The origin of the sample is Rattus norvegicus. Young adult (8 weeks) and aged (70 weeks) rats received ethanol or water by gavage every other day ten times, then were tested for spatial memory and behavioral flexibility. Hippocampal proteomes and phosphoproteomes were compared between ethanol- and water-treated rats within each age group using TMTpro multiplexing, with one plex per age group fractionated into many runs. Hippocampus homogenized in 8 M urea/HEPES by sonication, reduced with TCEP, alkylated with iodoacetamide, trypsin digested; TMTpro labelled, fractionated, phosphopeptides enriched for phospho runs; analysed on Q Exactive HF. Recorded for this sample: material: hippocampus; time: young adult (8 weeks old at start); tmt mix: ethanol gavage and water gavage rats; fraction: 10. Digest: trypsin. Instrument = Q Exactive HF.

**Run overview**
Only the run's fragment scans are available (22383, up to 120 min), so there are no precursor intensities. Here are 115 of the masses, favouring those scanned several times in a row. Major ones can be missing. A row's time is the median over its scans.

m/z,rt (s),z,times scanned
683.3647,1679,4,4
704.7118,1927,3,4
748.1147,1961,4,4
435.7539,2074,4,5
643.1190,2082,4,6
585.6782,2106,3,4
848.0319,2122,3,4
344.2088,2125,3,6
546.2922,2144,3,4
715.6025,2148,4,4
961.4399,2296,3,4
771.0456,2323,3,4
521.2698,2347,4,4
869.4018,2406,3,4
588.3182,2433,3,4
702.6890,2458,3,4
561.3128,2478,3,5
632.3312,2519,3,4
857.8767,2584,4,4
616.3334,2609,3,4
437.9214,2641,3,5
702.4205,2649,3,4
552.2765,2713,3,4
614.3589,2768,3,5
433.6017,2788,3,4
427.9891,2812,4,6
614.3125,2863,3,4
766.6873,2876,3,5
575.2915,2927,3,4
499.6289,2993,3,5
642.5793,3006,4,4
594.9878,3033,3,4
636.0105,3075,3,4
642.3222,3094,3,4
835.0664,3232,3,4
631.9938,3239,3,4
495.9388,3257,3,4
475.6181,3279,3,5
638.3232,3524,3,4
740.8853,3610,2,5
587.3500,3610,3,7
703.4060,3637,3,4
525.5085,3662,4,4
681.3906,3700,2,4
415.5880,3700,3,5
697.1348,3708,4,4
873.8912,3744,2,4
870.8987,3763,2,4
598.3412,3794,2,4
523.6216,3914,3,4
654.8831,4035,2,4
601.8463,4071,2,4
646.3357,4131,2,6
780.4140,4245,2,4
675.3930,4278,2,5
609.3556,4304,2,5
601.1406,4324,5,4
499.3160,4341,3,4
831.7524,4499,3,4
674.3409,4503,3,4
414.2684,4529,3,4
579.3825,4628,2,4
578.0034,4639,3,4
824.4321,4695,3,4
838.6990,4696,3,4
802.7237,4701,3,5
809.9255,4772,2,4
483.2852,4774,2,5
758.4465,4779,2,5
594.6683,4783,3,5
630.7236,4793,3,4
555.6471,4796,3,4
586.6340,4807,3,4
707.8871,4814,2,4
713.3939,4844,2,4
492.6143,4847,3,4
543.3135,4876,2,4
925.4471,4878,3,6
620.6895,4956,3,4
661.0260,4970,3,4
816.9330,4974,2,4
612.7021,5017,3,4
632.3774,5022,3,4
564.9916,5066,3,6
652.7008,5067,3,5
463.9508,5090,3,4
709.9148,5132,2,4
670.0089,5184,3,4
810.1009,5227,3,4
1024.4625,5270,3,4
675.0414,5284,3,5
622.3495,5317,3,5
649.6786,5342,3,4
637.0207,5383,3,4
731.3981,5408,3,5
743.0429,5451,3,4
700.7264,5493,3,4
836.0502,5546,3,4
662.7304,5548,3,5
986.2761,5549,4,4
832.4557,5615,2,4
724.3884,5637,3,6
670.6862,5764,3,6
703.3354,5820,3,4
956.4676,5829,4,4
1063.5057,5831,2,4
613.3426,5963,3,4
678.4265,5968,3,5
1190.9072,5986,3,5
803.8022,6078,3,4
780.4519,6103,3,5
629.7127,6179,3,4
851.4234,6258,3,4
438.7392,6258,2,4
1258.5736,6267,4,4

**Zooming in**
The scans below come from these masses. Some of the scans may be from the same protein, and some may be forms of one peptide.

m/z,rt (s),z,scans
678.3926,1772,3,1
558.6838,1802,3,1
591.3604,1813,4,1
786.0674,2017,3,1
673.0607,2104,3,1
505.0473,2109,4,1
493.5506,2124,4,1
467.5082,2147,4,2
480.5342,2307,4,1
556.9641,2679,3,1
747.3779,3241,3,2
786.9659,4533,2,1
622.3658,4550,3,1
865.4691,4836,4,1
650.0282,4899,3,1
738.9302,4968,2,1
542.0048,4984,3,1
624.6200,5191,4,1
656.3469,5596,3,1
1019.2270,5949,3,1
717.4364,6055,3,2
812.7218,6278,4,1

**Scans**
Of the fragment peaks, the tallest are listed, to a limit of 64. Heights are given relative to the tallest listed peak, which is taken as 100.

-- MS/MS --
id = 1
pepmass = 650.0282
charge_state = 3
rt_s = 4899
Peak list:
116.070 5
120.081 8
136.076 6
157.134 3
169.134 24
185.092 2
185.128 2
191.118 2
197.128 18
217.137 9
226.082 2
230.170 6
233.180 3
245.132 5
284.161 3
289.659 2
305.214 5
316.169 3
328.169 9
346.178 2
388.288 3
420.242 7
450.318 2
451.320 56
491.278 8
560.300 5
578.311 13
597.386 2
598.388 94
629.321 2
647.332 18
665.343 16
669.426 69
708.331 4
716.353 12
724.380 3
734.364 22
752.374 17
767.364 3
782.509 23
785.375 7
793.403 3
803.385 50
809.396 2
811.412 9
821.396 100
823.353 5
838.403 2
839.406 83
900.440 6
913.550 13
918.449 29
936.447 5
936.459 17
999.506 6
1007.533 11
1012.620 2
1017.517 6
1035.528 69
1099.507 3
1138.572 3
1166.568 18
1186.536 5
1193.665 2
Best candidate: [TMTpro]-DASSSSPVMLAFK[TMTpro] [99%]
Protein: Translin-associated protein X (Tsnax, Q9JHB5)
What each peak is: y1+ (451.320); y2+ (598.388); y3+ (669.426); y4+ (782.509); y5+ (913.550); y6+ (1012.620); b1+ (420.242); b2+ (491.278); b3+ (578.311); b4+ (665.343); b5+ (752.374); b6+ (839.406); b7+ (936.459); b8+ (1035.528); b9+ (1166.568); b3-H2O+ (560.300); b4-H2O+ (647.332); b5-H2O+ (734.364); b6-H2O+ (821.396); b7-H2O+ (918.449); b8-H2O+ (1017.517); a5+ (724.380); a6+ (811.412); a8+ (1007.533); a9+ (1138.572); int. LA-CO (157.134); int. PV-CO (169.134); int. SP (185.092); int. LA (185.128); int. PV (197.128); int. ML-CO (217.137); int. ML (245.132); int. SPV (284.161); int. MLA (316.169); int. PVM (328.169); Imm-F (120.081); tag ion (305.214)

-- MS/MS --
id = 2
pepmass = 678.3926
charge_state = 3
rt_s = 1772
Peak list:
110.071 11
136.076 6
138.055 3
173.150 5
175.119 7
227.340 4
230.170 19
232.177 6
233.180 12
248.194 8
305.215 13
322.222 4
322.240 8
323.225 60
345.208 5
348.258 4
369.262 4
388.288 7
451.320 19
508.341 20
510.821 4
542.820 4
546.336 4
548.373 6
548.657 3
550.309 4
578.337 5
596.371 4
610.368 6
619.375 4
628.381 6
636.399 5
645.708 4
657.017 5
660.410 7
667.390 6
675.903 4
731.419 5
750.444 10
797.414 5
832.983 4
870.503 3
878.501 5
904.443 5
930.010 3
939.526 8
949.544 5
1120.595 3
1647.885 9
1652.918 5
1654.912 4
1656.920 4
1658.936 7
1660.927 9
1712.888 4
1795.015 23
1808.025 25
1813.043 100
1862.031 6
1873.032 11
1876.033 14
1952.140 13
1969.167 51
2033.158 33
Best candidate: [TMTpro]-K[TMTpro]M[Oxidation]EAAQNQGK[TMTpro] [90%]
Protein: Ribosome-binding protein 1 (Rrbp1, F1M853)
What each peak is: y1+ (451.320); y2+ (508.341); y3+ (636.399); y4+ (750.444); y5+ (878.501); y6+ (949.544); b1++ (369.262); b4++ (542.820); b5++ (578.337); y3-NH3+ (619.375); prec+ (2033.158); tag ion (305.215)

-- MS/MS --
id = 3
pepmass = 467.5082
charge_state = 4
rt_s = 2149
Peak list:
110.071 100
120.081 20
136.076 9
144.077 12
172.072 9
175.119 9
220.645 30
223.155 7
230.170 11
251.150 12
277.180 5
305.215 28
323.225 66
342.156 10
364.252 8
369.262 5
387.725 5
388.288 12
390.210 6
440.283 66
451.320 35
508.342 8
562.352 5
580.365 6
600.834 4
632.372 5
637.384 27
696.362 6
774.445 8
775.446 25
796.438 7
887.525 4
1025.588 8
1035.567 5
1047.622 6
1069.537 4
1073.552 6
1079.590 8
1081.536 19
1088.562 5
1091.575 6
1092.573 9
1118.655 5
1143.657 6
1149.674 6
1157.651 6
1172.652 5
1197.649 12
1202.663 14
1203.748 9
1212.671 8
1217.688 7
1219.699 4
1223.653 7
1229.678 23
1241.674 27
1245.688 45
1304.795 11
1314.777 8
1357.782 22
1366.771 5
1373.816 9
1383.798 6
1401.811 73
Best candidate: [TMTpro]-NGYGFHLHGEK[TMTpro] [95%]
Protein: Na(+)/H(+) exchange regulatory cofactor NHE-RF1 (Nherf1, Q9JJ19)
What each peak is: y1+ (451.320); y2+ (580.365); y3+ (637.384); y4+ (774.445); y4++ (387.725); y5+ (887.525); b4+ (696.362); y2-H2O+ (562.352); int. GFH (342.156); Imm-H (110.071); Imm-F (120.081); Imm-Y (136.076); tag ion (305.215)

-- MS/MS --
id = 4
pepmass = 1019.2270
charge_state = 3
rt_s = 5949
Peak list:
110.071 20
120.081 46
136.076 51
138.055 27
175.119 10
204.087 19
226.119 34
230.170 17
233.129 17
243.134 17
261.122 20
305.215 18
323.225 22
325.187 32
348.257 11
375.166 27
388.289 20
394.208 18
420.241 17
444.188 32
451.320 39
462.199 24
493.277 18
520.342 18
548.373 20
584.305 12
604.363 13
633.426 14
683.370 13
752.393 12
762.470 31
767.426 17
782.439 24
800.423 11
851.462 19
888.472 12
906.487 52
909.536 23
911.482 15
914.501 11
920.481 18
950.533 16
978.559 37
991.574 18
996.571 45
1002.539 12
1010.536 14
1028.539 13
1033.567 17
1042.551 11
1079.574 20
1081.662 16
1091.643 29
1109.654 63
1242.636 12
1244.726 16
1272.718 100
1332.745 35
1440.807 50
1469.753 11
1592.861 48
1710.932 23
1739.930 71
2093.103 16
Best candidate: [TMTpro]-EAVQLNVTATQQLLLM[Oxidation]ASEM[Oxidation]PK[TMTpro] [40%]
Protein: Fatty acyl-CoA reductase (Far2, D4A9Z0), if the peptide is right
What each peak is: y1+ (451.320); y2+ (548.373); y5+ (911.482); y8+ (1242.636); b3+ (604.363); tag ion (305.215)

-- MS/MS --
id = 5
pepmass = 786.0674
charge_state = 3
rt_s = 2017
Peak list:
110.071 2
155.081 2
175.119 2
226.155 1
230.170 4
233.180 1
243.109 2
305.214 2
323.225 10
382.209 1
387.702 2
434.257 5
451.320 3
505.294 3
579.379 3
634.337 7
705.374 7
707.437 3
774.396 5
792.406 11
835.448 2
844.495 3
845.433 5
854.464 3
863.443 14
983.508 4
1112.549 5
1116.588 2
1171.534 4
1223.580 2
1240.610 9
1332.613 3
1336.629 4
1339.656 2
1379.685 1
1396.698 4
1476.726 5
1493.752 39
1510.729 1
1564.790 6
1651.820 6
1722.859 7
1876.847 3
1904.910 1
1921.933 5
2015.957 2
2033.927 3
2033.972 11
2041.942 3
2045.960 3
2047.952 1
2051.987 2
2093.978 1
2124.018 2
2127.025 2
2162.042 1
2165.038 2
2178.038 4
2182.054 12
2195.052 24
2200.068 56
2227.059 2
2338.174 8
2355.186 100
Best candidate: no reliable match

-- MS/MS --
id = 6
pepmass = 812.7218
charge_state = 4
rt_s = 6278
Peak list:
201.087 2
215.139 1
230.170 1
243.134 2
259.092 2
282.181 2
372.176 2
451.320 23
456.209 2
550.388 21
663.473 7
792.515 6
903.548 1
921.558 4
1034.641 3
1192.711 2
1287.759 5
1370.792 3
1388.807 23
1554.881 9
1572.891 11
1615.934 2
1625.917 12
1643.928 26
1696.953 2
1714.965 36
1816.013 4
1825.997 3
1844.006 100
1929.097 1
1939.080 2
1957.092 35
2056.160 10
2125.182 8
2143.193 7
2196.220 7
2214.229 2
Best candidate: [TMTpro]-LLVRPTSSETPSAAELVSAIEELVK[TMTpro] [99%]
Protein: Triple functional domain protein (Trio, F1M0Z1)
What each peak is: y1+ (451.320); y2+ (550.388); y3+ (663.473); y4+ (792.515); y5+ (921.558); y6+ (1034.641); y8+ (1192.711); b9+ (1287.759); b10+ (1388.807); b12+ (1572.891); b13+ (1643.928); b14+ (1714.965); b15+ (1844.006); b16+ (1957.092); b17+ (2056.160); b18+ (2143.193); b19+ (2214.229); y5-H2O+ (903.548); b10-H2O+ (1370.792); b12-H2O+ (1554.881); b13-H2O+ (1625.917); b14-H2O+ (1696.953); b15-H2O+ (1825.997); b16-H2O+ (1939.080); b18-H2O+ (2125.182); b19-H2O+ (2196.220); a13+ (1615.934); a15+ (1816.013); a16+ (1929.097); int. AE (201.087); int. EL-CO (215.139); int. EL (243.134); int. EE (259.092); int. IEE (372.176); int. PSAAE (456.209)

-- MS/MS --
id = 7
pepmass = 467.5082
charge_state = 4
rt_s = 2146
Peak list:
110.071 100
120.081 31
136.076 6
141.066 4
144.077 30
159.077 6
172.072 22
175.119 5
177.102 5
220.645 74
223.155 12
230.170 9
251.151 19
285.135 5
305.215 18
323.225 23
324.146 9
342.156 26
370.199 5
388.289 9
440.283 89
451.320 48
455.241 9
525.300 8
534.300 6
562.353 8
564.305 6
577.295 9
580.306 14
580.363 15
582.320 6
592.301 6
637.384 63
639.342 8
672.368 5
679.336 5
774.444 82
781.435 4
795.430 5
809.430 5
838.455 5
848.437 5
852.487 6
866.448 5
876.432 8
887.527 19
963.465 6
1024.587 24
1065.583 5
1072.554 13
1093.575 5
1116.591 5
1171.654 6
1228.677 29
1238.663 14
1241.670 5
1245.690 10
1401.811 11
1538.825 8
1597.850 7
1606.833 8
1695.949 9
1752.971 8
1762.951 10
Same precursor as scan 3 and at about the same time. Shared peaks include that scan's y1+, y2+, y3+, y4+ and y5+.
Best candidate: [TMTpro]-NGYGFHLHGEK[TMTpro] [99%]
Protein: Na(+)/H(+) exchange regulatory cofactor NHE-RF1 (Nherf1, Q9JJ19)
What each peak is: y1+ (451.320); y2+ (580.363); y3+ (637.384); y4+ (774.444); y5+ (887.527); y6+ (1024.587); y7+ (1171.654); y8+ (1228.677); b3+ (639.342); b7+ (1093.575); y2-H2O+ (562.353); b4-NH3+ (679.336); b6-NH3+ (963.465); a7+ (1065.583); int. HL-CO (223.155); int. HL (251.151); int. FH (285.135); int. GFH (342.156); int. GFHL (455.241); Imm-H (110.071); Imm-F (120.081); Imm-Y (136.076); tag ion (305.215)

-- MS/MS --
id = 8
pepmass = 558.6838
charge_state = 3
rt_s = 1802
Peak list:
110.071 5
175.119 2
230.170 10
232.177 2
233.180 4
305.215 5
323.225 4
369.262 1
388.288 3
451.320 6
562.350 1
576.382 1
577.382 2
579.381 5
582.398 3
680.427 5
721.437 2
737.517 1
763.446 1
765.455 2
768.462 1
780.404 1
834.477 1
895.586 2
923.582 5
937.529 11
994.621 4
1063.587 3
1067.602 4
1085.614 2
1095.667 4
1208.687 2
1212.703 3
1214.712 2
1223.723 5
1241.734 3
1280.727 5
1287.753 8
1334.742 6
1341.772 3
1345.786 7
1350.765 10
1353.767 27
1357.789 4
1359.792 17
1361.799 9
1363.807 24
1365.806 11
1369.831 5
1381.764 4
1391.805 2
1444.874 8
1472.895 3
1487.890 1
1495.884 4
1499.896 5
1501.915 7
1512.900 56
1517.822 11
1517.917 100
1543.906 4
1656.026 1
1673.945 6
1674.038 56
Best candidate: [TMTpro]-K[TMTpro]GEATQK[TMTpro] [90%]
Protein: Ribosome-binding protein 1 (Rrbp1, F1M853)
What each peak is: y1+ (451.320); y2+ (579.381); y3+ (680.427); y6+ (937.529); b1+ (737.517); b1++ (369.262); b3+ (923.582); b4+ (994.621); b5+ (1095.667); b6+ (1223.723); y2-NH3+ (562.350); a3+ (895.586); prec+ (1674.038); tag ion (305.215)

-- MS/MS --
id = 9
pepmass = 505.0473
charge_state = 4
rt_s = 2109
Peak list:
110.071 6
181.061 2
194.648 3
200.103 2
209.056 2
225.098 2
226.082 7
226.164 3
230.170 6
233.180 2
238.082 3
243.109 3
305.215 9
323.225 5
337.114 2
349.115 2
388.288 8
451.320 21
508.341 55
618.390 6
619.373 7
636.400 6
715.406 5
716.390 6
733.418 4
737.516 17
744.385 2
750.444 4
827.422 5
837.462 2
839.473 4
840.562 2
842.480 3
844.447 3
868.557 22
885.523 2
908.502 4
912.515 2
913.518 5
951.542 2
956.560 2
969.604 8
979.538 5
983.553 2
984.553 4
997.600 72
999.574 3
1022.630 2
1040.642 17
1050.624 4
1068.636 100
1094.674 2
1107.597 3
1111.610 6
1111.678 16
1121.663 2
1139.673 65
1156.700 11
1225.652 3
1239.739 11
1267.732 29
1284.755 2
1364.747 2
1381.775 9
Compared with scan 2, this peptide measures about 16.00 Da lighter. Recurring here: scan 2's y1+, y2+, y3+ and y4+.
Best candidate: [TMTpro]-K[TMTpro]MEAAQNQGK[TMTpro] [99%]
Protein: Ribosome-binding protein 1 (Rrbp1, F1M853)
What each peak is: y1+ (451.320); y1++ (226.164); y2+ (508.341); y3+ (636.400); y4+ (750.444); b1+ (737.516); b2+ (868.557); b3+ (997.600); b4+ (1068.636); b5+ (1139.673); b6+ (1267.732); b7+ (1381.775); y3-H2O+ (618.390); y3-NH3+ (619.373); y4-NH3+ (733.418); b4-H2O+ (1050.624); b5-H2O+ (1121.663); b7-NH3+ (1364.747); a2+ (840.562); a3+ (969.604); a4+ (1040.642); a5+ (1111.678); a6+ (1239.739); int. AQ (200.103); int. QN (243.109); tag ion (305.215)

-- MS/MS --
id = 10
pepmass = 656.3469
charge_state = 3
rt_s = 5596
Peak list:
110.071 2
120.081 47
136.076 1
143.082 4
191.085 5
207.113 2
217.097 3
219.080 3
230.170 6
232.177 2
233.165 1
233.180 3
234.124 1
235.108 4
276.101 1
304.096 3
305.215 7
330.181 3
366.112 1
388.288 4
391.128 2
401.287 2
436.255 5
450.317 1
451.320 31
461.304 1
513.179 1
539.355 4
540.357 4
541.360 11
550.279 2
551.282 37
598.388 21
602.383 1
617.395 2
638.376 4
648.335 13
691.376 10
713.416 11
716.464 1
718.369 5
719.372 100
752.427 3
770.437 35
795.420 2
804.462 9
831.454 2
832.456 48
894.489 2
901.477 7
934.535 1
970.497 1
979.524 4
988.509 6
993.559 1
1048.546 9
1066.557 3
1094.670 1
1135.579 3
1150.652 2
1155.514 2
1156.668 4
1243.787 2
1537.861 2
Best candidate: [TMTpro]-MDPAIFSMGDFK[TMTpro] [99%]
Protein: Autophagy related 2B (Atg2b, F1MAF8)
What each peak is: y1+ (451.320); y2+ (598.388); y3+ (713.416); y4+ (770.437); y5+ (901.477); y6+ (988.509); y7+ (1135.579); b1+ (436.255); b2+ (551.282); b3+ (648.335); b4+ (719.372); b5+ (832.456); b6+ (979.524); b7+ (1066.557); y4-H2O+ (752.427); y6-H2O+ (970.497); b7-H2O+ (1048.546); a4+ (691.376); a5+ (804.462); int. SM-CO (191.085); int. FS-CO (207.113); int. FS-H2O (217.097); int. SM (219.080); int. FS (235.108); int. SMG (276.101); int. MGD (304.096); int. SMGD (391.128); Imm-F (120.081); tag ion (305.215)

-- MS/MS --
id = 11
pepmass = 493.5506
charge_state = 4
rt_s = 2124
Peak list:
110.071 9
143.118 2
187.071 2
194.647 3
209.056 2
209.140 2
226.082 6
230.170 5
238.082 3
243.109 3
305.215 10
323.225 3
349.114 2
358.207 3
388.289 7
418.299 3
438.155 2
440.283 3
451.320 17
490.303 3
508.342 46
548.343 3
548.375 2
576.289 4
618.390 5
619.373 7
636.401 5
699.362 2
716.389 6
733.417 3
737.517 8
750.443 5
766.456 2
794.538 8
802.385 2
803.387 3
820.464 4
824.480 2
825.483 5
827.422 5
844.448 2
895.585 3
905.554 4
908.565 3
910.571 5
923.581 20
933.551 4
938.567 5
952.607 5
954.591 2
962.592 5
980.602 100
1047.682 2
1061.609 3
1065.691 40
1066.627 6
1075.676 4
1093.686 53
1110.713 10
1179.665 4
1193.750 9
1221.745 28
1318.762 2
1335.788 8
Best candidate: [TMTpro]-K[TMTpro]GEGLQNQGK[TMTpro] [99%]
Protein: Ribosome-binding protein 1 (Rrbp1, F1M853)
What each peak is: y1+ (451.320); y2+ (508.342); y3+ (636.401); y4+ (750.443); b1+ (737.517); b2+ (794.538); b3+ (923.581); b4+ (980.602); b5+ (1093.686); b6+ (1221.745); b7+ (1335.788); y3-H2O+ (618.390); y3-NH3+ (619.373); y4-NH3+ (733.417); b4-H2O+ (962.592); b5-H2O+ (1075.676); b7-NH3+ (1318.762); a3+ (895.585); a4+ (952.607); a5+ (1065.691); a6+ (1193.750); int. GE (187.071); int. QN (243.109); tag ion (305.215)

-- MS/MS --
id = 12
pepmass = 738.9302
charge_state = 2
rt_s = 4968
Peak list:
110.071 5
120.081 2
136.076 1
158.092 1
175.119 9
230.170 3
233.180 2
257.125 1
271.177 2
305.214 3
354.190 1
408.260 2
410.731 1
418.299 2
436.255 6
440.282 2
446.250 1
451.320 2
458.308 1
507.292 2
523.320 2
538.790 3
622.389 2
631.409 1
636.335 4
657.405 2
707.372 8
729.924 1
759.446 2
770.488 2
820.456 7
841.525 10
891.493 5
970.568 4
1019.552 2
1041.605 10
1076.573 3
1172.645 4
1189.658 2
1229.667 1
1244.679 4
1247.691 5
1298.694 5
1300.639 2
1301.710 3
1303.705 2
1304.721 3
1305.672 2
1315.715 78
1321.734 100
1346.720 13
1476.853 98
Best candidate: [TMTpro]-MAEAIAQGLIR [99%]
Protein: Pyrroline-5-carboxylate reductase 3 (Pycr3, A0A8I5Y6S6)
What each peak is: y1+ (175.119); y4+ (458.308); y6+ (657.405); y7+ (770.488); y8+ (841.525); y9+ (970.568); y10+ (1041.605); b1+ (436.255); b2+ (507.292); b3+ (636.335); b4+ (707.372); b5+ (820.456); b6+ (891.493); b7+ (1019.552); b8+ (1076.573); b9+ (1189.658); y1-NH3+ (158.092); y2-NH3+ (271.177); a1+ (408.260); prec-H2O++ (729.924); prec+ (1476.853); int. AQG (257.125); tag ion (305.214)

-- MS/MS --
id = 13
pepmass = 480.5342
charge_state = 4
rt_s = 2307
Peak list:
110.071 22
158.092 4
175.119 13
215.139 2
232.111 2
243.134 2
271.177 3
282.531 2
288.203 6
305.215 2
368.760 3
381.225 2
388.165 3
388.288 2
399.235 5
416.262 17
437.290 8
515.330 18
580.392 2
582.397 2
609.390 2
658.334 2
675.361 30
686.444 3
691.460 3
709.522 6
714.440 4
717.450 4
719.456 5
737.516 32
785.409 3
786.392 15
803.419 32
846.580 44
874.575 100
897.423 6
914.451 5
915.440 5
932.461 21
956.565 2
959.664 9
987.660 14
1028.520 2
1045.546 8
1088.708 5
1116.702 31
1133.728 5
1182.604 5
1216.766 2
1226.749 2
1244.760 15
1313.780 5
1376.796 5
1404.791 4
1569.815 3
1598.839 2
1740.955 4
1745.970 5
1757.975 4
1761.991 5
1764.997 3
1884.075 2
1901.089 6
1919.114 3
Best candidate: [TMTpro]-K[TMTpro]HLEQC[Carbamidomethyl]VQLR [99%]
Protein: Triple functional domain protein (Trio, F1M0Z1)
What each peak is: y1+ (175.119); y2+ (288.203); y3+ (416.262); y4+ (515.330); y5+ (675.361); y6+ (803.419); y7+ (932.461); y8+ (1045.546); y9+ (1182.604); b1+ (737.516); b2+ (874.575); b3+ (987.660); b4+ (1116.702); b5+ (1244.760); b6+ (1404.791); y1-NH3+ (158.092); y2-NH3+ (271.177); y3-NH3+ (399.235); y5-NH3+ (658.334); y6-NH3+ (786.392); y7-H2O+ (914.451); y7-NH3+ (915.440); y8-NH3+ (1028.520); b5-H2O+ (1226.749); a1+ (709.522); a2+ (846.580); a3+ (959.664); a4+ (1088.708); a5+ (1216.766); a6+ (1376.796); prec+ (1919.114); int. LE-CO (215.139); int. LE (243.134); int. QC[Carbamidomethyl]V (388.165); Imm-H (110.071); tag ion (305.215)

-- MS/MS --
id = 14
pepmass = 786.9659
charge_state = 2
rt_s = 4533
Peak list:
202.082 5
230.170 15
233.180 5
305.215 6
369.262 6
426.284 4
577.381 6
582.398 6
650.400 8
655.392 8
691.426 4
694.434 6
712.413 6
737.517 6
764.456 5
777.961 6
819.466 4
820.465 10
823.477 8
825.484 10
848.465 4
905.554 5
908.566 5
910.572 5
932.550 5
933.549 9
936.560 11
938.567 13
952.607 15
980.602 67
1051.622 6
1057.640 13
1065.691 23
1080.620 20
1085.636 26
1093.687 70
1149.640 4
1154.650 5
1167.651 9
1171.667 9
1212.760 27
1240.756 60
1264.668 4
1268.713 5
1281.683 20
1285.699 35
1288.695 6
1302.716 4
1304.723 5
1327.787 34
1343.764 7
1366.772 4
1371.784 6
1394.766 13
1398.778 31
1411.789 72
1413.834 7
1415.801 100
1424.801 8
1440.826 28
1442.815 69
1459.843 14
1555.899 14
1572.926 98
Best candidate: [TMTpro]-K[TMTpro]NELFSNL [95%]
Protein: Na(+)/H(+) exchange regulatory cofactor NHE-RF1 (Nherf1, Q9JJ19)
What each peak is: b1+ (737.517); b3+ (980.602); b4+ (1093.687); b5+ (1240.756); b6+ (1327.787); b6-H2O++ (655.392); b7-NH3+ (1424.801); b7-H2O++ (712.413); a3+ (952.607); a4+ (1065.691); a5+ (1212.760); prec-H2O++ (777.961); prec+ (1572.926); tag ion (305.215)

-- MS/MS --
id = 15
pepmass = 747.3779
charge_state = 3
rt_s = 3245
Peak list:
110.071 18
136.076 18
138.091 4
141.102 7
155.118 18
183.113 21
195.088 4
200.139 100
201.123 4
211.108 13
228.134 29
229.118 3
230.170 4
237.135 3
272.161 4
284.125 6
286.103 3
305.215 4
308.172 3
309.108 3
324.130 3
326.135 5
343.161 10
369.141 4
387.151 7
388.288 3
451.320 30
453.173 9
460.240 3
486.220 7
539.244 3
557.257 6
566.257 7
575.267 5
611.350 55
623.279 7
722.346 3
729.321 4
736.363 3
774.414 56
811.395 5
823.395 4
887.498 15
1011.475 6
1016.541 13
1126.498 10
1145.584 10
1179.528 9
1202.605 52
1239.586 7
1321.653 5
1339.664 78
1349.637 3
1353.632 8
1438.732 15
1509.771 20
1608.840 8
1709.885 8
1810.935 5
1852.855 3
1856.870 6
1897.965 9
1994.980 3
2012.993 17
Best candidate: NLDSTTVAVHGEEIYC[Carbamidomethyl]K[TMTpro] [99%]
Protein: Cysteine and glycine-rich protein 1 (Csrp1, P47875)
What each peak is: y1+ (451.320); y2+ (611.350); y3+ (774.414); y4+ (887.498); y5+ (1016.541); y6+ (1145.584); y7+ (1202.605); y8+ (1339.664); y9+ (1438.732); y10+ (1509.771); y11+ (1608.840); y12+ (1709.885); y13+ (1810.935); y14+ (1897.965); y15+ (2012.993); b2+ (228.134); b3+ (343.161); b13+ (1353.632); y8-H2O+ (1321.653); y15-H2O+ (1994.980); b2-NH3+ (211.108); b3-NH3+ (326.135); a2+ (200.139); int. TV-H2O (183.113); int. HG (195.088); int. TV (201.123); int. LD (229.118); int. VH (237.135); int. TVA (272.161); int. AVH (308.172); int. HGE (324.130); int. HGEE (453.173); Imm-H (110.071); Imm-Y (136.076); tag ion (305.215)

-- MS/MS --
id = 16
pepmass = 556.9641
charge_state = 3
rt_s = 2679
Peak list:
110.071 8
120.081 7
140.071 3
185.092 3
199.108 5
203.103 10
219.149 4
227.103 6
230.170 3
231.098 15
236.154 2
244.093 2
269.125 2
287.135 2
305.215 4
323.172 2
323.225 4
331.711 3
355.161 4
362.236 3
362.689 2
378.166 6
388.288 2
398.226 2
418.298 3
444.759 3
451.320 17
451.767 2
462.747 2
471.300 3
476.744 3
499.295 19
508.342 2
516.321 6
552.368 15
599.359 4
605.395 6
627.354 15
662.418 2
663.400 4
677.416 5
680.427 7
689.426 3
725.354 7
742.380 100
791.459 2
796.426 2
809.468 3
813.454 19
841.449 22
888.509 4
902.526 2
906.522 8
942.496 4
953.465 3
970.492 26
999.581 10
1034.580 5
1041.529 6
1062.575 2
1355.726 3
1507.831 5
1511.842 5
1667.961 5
Best candidate: TEFVGGATPEQTK[TMTpro] [99%]
Protein: Autophagy related 2B (Atg2b, F1MAF8)
What each peak is: y1+ (451.320); y2+ (552.368); y3+ (680.427); y4+ (809.468); y5+ (906.522); b2+ (231.098); b3+ (378.166); y3-H2O+ (662.418); y3-NH3+ (663.400); y3-H2O++ (331.711); y4-H2O+ (791.459); y5-H2O+ (888.509); y5-H2O++ (444.759); a2+ (203.103); int. GGAT (287.135); int. PEQ (355.161); Imm-F (120.081); tag ion (305.215)

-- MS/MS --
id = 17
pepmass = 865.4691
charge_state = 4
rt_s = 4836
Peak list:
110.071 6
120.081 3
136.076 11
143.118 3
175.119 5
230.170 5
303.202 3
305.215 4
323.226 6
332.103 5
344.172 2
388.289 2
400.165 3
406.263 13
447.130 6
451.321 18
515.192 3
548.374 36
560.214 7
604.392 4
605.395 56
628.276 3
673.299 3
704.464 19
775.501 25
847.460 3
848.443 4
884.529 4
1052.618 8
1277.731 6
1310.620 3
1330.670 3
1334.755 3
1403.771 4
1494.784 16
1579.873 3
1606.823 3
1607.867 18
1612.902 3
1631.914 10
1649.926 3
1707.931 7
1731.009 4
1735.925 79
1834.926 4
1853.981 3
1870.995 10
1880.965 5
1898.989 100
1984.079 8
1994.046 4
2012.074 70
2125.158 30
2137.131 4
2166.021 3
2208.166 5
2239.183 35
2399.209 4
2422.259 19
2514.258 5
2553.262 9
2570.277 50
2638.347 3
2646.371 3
Best candidate: [TMTpro]-TPPQRPAPQGC[Carbamidomethyl]LQYILDC[Carbamidomethyl]NGIAVGPK[TMTpro] [99%]
Protein: Synapsin-2 (Syn2, A6IKY0)
What each peak is: y1+ (451.321); y2+ (548.374); y3+ (605.395); y3++ (303.202); y4+ (704.464); y5+ (775.501); b1+ (406.263); b5+ (884.529); b7+ (1052.618); b9+ (1277.731); b10+ (1334.755); b11+ (1494.784); b12+ (1607.867); b13+ (1735.925); b14+ (1898.989); b15+ (2012.074); b16+ (2125.158); b19+ (2514.258); b14-H2O+ (1880.965); b20-H2O+ (2553.262); a12+ (1579.873); a13+ (1707.931); a14+ (1870.995); a15+ (1984.079); int. C[Carbamidomethyl]NG (332.103); int. DC[Carbamidomethyl]NG (447.130); Imm-Y (136.076); tag ion (305.215)

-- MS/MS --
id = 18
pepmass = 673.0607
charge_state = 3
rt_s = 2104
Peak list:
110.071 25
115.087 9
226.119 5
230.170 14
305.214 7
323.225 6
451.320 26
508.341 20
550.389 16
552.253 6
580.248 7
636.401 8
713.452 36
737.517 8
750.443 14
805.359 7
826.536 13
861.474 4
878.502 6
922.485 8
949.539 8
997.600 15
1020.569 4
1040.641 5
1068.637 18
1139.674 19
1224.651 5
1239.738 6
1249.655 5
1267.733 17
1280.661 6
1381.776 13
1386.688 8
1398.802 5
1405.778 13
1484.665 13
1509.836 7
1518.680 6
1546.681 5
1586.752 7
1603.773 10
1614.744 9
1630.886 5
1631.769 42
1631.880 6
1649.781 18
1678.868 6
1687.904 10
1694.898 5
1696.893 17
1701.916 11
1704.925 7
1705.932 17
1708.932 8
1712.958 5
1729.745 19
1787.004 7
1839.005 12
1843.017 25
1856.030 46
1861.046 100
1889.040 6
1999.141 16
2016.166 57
Same neutral mass as scan 9, at another charge and at about the same time. Shared peaks include scan 9's b4+, b5+, b6+, b7+, y1+, y2+, y3+ and y4+.
Best candidate: [TMTpro]-K[TMTpro]MEAAQNQGK[TMTpro] [99%]
Protein: Ribosome-binding protein 1 (Rrbp1, F1M853)
What each peak is: y1+ (451.320); y2+ (508.341); y3+ (636.401); y4+ (750.443); y5+ (878.502); y6+ (949.539); y7+ (1020.569); y9+ (1280.661); b1+ (737.517); b3+ (997.600); b4+ (1068.637); b5+ (1139.674); b6+ (1267.733); b7+ (1381.776); b8+ (1509.836); y5-NH3+ (861.474); a4+ (1040.641); a6+ (1239.738); tag ion (305.214)

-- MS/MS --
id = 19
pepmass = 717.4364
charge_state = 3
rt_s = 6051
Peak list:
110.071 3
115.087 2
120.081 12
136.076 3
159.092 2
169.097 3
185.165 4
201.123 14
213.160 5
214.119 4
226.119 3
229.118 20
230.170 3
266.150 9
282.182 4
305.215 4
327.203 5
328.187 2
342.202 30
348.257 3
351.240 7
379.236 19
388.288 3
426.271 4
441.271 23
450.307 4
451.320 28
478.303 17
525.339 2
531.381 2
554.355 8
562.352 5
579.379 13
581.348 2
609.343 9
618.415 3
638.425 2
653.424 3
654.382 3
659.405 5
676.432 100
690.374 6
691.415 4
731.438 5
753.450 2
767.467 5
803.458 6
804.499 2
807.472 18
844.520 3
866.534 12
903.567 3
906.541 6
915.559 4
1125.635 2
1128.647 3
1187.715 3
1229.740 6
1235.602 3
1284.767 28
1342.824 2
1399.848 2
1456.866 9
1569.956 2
Best candidate: DIIVIVNVPPAIVMPQK[TMTpro] [99%]
Protein: Neural cell adhesion molecule 2 (Ncam2, Q6RKB3)
What each peak is: y1+ (451.320); y2+ (579.379); y3+ (676.432); y4+ (807.472); y5+ (906.541); y8+ (1187.715); y9+ (1284.767); b2+ (229.118); b3+ (342.202); b4+ (441.271); b5+ (554.355); b6+ (653.424); b7+ (767.467); b8+ (866.534); y2-NH3+ (562.352); y3-NH3+ (659.405); b14-H2O+ (1456.866); a2+ (201.123); int. PA (169.097); int. IV-CO (185.165); int. IV (213.160); int. VN (214.119); int. PQ (226.119); int. PPA (266.150); int. PAI (282.182); int. IVN (327.203); int. PPAI (379.236); int. VIVN (426.271); int. PPAIV (478.303); int. PPAIVM (609.343); tag ion (305.215)

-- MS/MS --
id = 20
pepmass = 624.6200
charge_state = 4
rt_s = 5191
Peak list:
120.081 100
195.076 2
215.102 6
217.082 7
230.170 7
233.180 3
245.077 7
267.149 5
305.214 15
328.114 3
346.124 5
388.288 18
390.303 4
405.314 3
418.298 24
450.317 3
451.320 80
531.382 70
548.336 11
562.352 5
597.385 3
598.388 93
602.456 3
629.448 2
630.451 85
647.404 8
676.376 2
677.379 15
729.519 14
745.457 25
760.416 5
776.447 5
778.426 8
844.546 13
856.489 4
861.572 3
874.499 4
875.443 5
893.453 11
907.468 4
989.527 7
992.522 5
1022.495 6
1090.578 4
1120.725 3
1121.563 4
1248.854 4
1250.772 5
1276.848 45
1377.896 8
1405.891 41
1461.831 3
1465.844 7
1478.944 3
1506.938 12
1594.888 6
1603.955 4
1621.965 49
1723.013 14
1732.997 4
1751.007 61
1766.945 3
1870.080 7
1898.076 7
Best candidate: [TMTpro]-LLVVDK[TMTpro]ETDEFFK[TMTpro] [99%]
Protein: Na(+)/H(+) exchange regulatory cofactor NHE-RF1 (Nherf1, Q9JJ19)
What each peak is: y1+ (451.320); y2+ (598.388); y3+ (745.457); y4+ (874.499); y5+ (989.527); y6+ (1090.578); y9+ (1766.945); b1+ (418.298); b2+ (531.382); b3+ (630.451); b4+ (729.519); b5+ (844.546); b6+ (1276.848); b7+ (1405.891); b8+ (1506.938); b9+ (1621.965); b10+ (1751.007); b11+ (1898.076); y4-H2O+ (856.489); b9-H2O+ (1603.955); b10-H2O+ (1732.997); a1+ (390.303); a3+ (602.456); a6+ (1248.854); a7+ (1377.896); a8+ (1478.944); a10+ (1723.013); a11+ (1870.080); int. VD (215.102); int. TD (217.082); int. DE (245.077); int. ETD-H2O (328.114); int. ETD (346.124); int. DK[TMTpro] (548.336); int. K[TMTpro]E (562.352); int. VDK[TMTpro] (647.404); int. DK[TMTpro]E (677.379); int. VDK[TMTpro]E (776.447); int. DK[TMTpro]ET (778.426); Imm-F (120.081); tag ion (305.214)

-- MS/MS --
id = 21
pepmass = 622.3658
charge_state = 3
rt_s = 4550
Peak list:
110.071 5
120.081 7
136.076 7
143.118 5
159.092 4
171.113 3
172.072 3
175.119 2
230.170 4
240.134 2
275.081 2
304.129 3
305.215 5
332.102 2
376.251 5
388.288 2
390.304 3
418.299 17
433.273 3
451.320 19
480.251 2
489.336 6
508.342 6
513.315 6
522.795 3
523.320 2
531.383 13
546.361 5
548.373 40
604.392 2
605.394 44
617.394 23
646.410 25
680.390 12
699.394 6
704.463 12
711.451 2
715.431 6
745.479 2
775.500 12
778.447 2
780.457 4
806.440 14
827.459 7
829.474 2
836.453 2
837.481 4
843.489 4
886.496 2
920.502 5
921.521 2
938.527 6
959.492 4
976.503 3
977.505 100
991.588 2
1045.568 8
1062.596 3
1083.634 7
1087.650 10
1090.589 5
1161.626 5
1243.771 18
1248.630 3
Relative to scan 17, the neutral mass is about 1593.77 Da lighter. Shared peaks include that scan's y1+, y2+, y3+, y4+ and y5+. Moved by the same mass: that scan's b15+ to 418.299 (b1+ here), b16+ to 531.383 (b2+ here).
Best candidate: [TMTpro]-ILDC[Carbamidomethyl]NGIAVGPK[TMTpro] [99%]
Protein: Synapsin-2 (Syn2, A6IKY0)
What each peak is: y1+ (451.320); y2+ (548.373); y3+ (605.394); y4+ (704.463); y5+ (775.500); b1+ (418.299); b2+ (531.383); b3+ (646.410); b4+ (806.440); b6+ (977.505); b7+ (1090.589); b8+ (1161.626); b6-H2O+ (959.492); a1+ (390.304); a4+ (778.447); a7+ (1062.596); int. GI-CO (143.118); int. GI (171.113); int. NG (172.072); int. C[Carbamidomethyl]N (275.081); int. C[Carbamidomethyl]NG (332.102); tag ion (305.215)

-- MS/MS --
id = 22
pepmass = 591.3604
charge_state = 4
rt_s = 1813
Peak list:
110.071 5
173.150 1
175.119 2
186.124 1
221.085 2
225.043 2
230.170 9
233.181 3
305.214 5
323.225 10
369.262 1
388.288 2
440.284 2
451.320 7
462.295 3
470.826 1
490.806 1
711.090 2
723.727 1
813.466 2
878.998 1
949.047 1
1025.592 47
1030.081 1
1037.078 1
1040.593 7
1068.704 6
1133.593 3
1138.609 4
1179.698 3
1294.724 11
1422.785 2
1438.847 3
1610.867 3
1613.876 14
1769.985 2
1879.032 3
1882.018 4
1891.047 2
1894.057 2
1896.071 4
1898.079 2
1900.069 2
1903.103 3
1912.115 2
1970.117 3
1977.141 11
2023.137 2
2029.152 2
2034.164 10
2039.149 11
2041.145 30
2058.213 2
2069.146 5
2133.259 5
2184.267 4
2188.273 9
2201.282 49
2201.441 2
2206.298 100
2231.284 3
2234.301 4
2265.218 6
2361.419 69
Best candidate: [TMTpro]-K[TMTpro]GEGAQN[Deamidated]QGK[TMTpro]K[TMTpro] [85%]
Protein: Ribosome-binding protein 1 (Rrbp1, F1M853)
What each peak is: y1+ (451.320); y3++ (470.826); y4+ (1068.704); y10++ (813.466); b1++ (369.262); b3++ (462.295); b4++ (490.806); b6+ (1179.698); b7+ (1294.724); b8+ (1422.785); b10+ (1912.115); tag ion (305.214)

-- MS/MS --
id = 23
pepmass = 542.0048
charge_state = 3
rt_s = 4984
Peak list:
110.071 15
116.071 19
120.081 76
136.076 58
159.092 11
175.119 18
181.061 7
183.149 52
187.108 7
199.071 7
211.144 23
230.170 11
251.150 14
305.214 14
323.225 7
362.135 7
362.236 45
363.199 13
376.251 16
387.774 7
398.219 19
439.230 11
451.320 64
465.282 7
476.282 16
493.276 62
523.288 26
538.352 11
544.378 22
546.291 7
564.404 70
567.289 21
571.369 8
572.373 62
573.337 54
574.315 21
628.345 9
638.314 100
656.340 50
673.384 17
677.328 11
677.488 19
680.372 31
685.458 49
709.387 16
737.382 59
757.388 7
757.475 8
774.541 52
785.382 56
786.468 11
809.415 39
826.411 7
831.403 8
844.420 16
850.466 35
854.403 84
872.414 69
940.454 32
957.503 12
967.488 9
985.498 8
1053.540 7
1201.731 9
Best candidate: [TMTpro]-AM[Oxidation]DVLPILK[TMTpro] [99%]
Protein: Triple functional domain protein (Trio, F1M0Z1)
What each peak is: y1+ (451.320); y2+ (564.404); y3+ (677.488); y4+ (774.541); y4++ (387.774); b1+ (376.251); b2+ (523.288); b3+ (638.314); b4+ (737.382); b5+ (850.466); b3-CH4SO+ (574.315); b4-CH4SO+ (673.384); b5-CH4SO+ (786.468); a4+ (709.387); tag ion (305.214)
Likely also present: [TMTpro]-GPILMELQTYR (3+), giving y1+ (175.119); y3+ (439.230); y4+ (567.289); b3+ (572.373); y5+ (680.372); b4+ (685.458); y6+ (809.415); y7+ (940.454); y8+ (1053.540)

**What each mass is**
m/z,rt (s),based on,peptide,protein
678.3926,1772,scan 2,[TMTpro]-K[TMTpro]M[Oxidation]EAAQNQGK[TMTpro],Rrbp1
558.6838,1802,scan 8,[TMTpro]-K[TMTpro]GEATQK[TMTpro],Rrbp1
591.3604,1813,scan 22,[TMTpro]-K[TMTpro]GEGAQN[Deamidated]QGK[TMTpro]K[TMTpro],Rrbp1
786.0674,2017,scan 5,no label,-
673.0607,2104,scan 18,[TMTpro]-K[TMTpro]MEAAQNQGK[TMTpro],Rrbp1
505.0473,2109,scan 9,[TMTpro]-K[TMTpro]MEAAQNQGK[TMTpro],Rrbp1
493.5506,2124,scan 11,[TMTpro]-K[TMTpro]GEGLQNQGK[TMTpro],Rrbp1
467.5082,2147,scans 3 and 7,[TMTpro]-NGYGFHLHGEK[TMTpro],Nherf1
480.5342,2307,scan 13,[TMTpro]-K[TMTpro]HLEQC[Carbamidomethyl]VQLR,Trio
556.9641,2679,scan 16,TEFVGGATPEQTK[TMTpro],Atg2b
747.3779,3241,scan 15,NLDSTTVAVHGEEIYC[Carbamidomethyl]K[TMTpro],Csrp1
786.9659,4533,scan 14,[TMTpro]-K[TMTpro]NELFSNL,Nherf1
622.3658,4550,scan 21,[TMTpro]-ILDC[Carbamidomethyl]NGIAVGPK[TMTpro],Syn2
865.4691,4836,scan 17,[TMTpro]-TPPQRPAPQGC[Carbamidomethyl]LQYILDC[Carbamidomethyl]NGIAVGPK[TMTpro],Syn2
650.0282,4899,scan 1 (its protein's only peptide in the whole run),[TMTpro]-DASSSSPVMLAFK[TMTpro],Tsnax (rests on one peptide)
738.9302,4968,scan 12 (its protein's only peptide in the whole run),[TMTpro]-MAEAIAQGLIR,Pycr3 (rests on one peptide)
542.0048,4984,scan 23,[TMTpro]-AM[Oxidation]DVLPILK[TMTpro],Trio
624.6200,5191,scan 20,[TMTpro]-LLVVDK[TMTpro]ETDEFFK[TMTpro],Nherf1
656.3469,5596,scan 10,[TMTpro]-MDPAIFSMGDFK[TMTpro],Atg2b
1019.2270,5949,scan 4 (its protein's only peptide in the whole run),[TMTpro]-EAVQLNVTATQQLLLM[Oxidation]ASEM[Oxidation]PK[TMTpro] (only a guess),"Far2, if the peptide is right (rests on one peptide)"
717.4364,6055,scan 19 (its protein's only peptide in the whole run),DIIVIVNVPPAIVMPQK[TMTpro],Ncam2 (rests on one peptide)
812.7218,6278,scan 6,[TMTpro]-LLVRPTSSETPSAAELVSAIEELVK[TMTpro],Trio

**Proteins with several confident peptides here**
- Scans 2, 8, 9, 11, 18 and 22: 4 peptides of Ribosome-binding protein 1 (Rrbp1, F1M853). These scans cover residues 270-280, 391-407 and 541-550 of its 1453 residues.
- Scans 3, 7, 14 and 20: 3 peptides of Na(+)/H(+) exchange regulatory cofactor NHE-RF1 (Nherf1, Q9JJ19). These scans cover residues 22-32, 225-237 and 349-356 of its 356 residues.
- Scans 6, 13 and 23: 3 peptides of Triple functional domain protein (Trio, F1M0Z1). These scans cover residues 62-70, 901-910 and 1894-1918 of its 3100 residues.
- Scans 10 and 16: 2 peptides of Autophagy related 2B (Atg2b, F1MAF8). These scans cover residues 549-560 and 790-802 of its 2076 residues.
- Scans 17 and 21: 2 peptides of Synapsin-2 (Syn2, A6IKY0). These scans cover residues 449-474 of its 479 residues.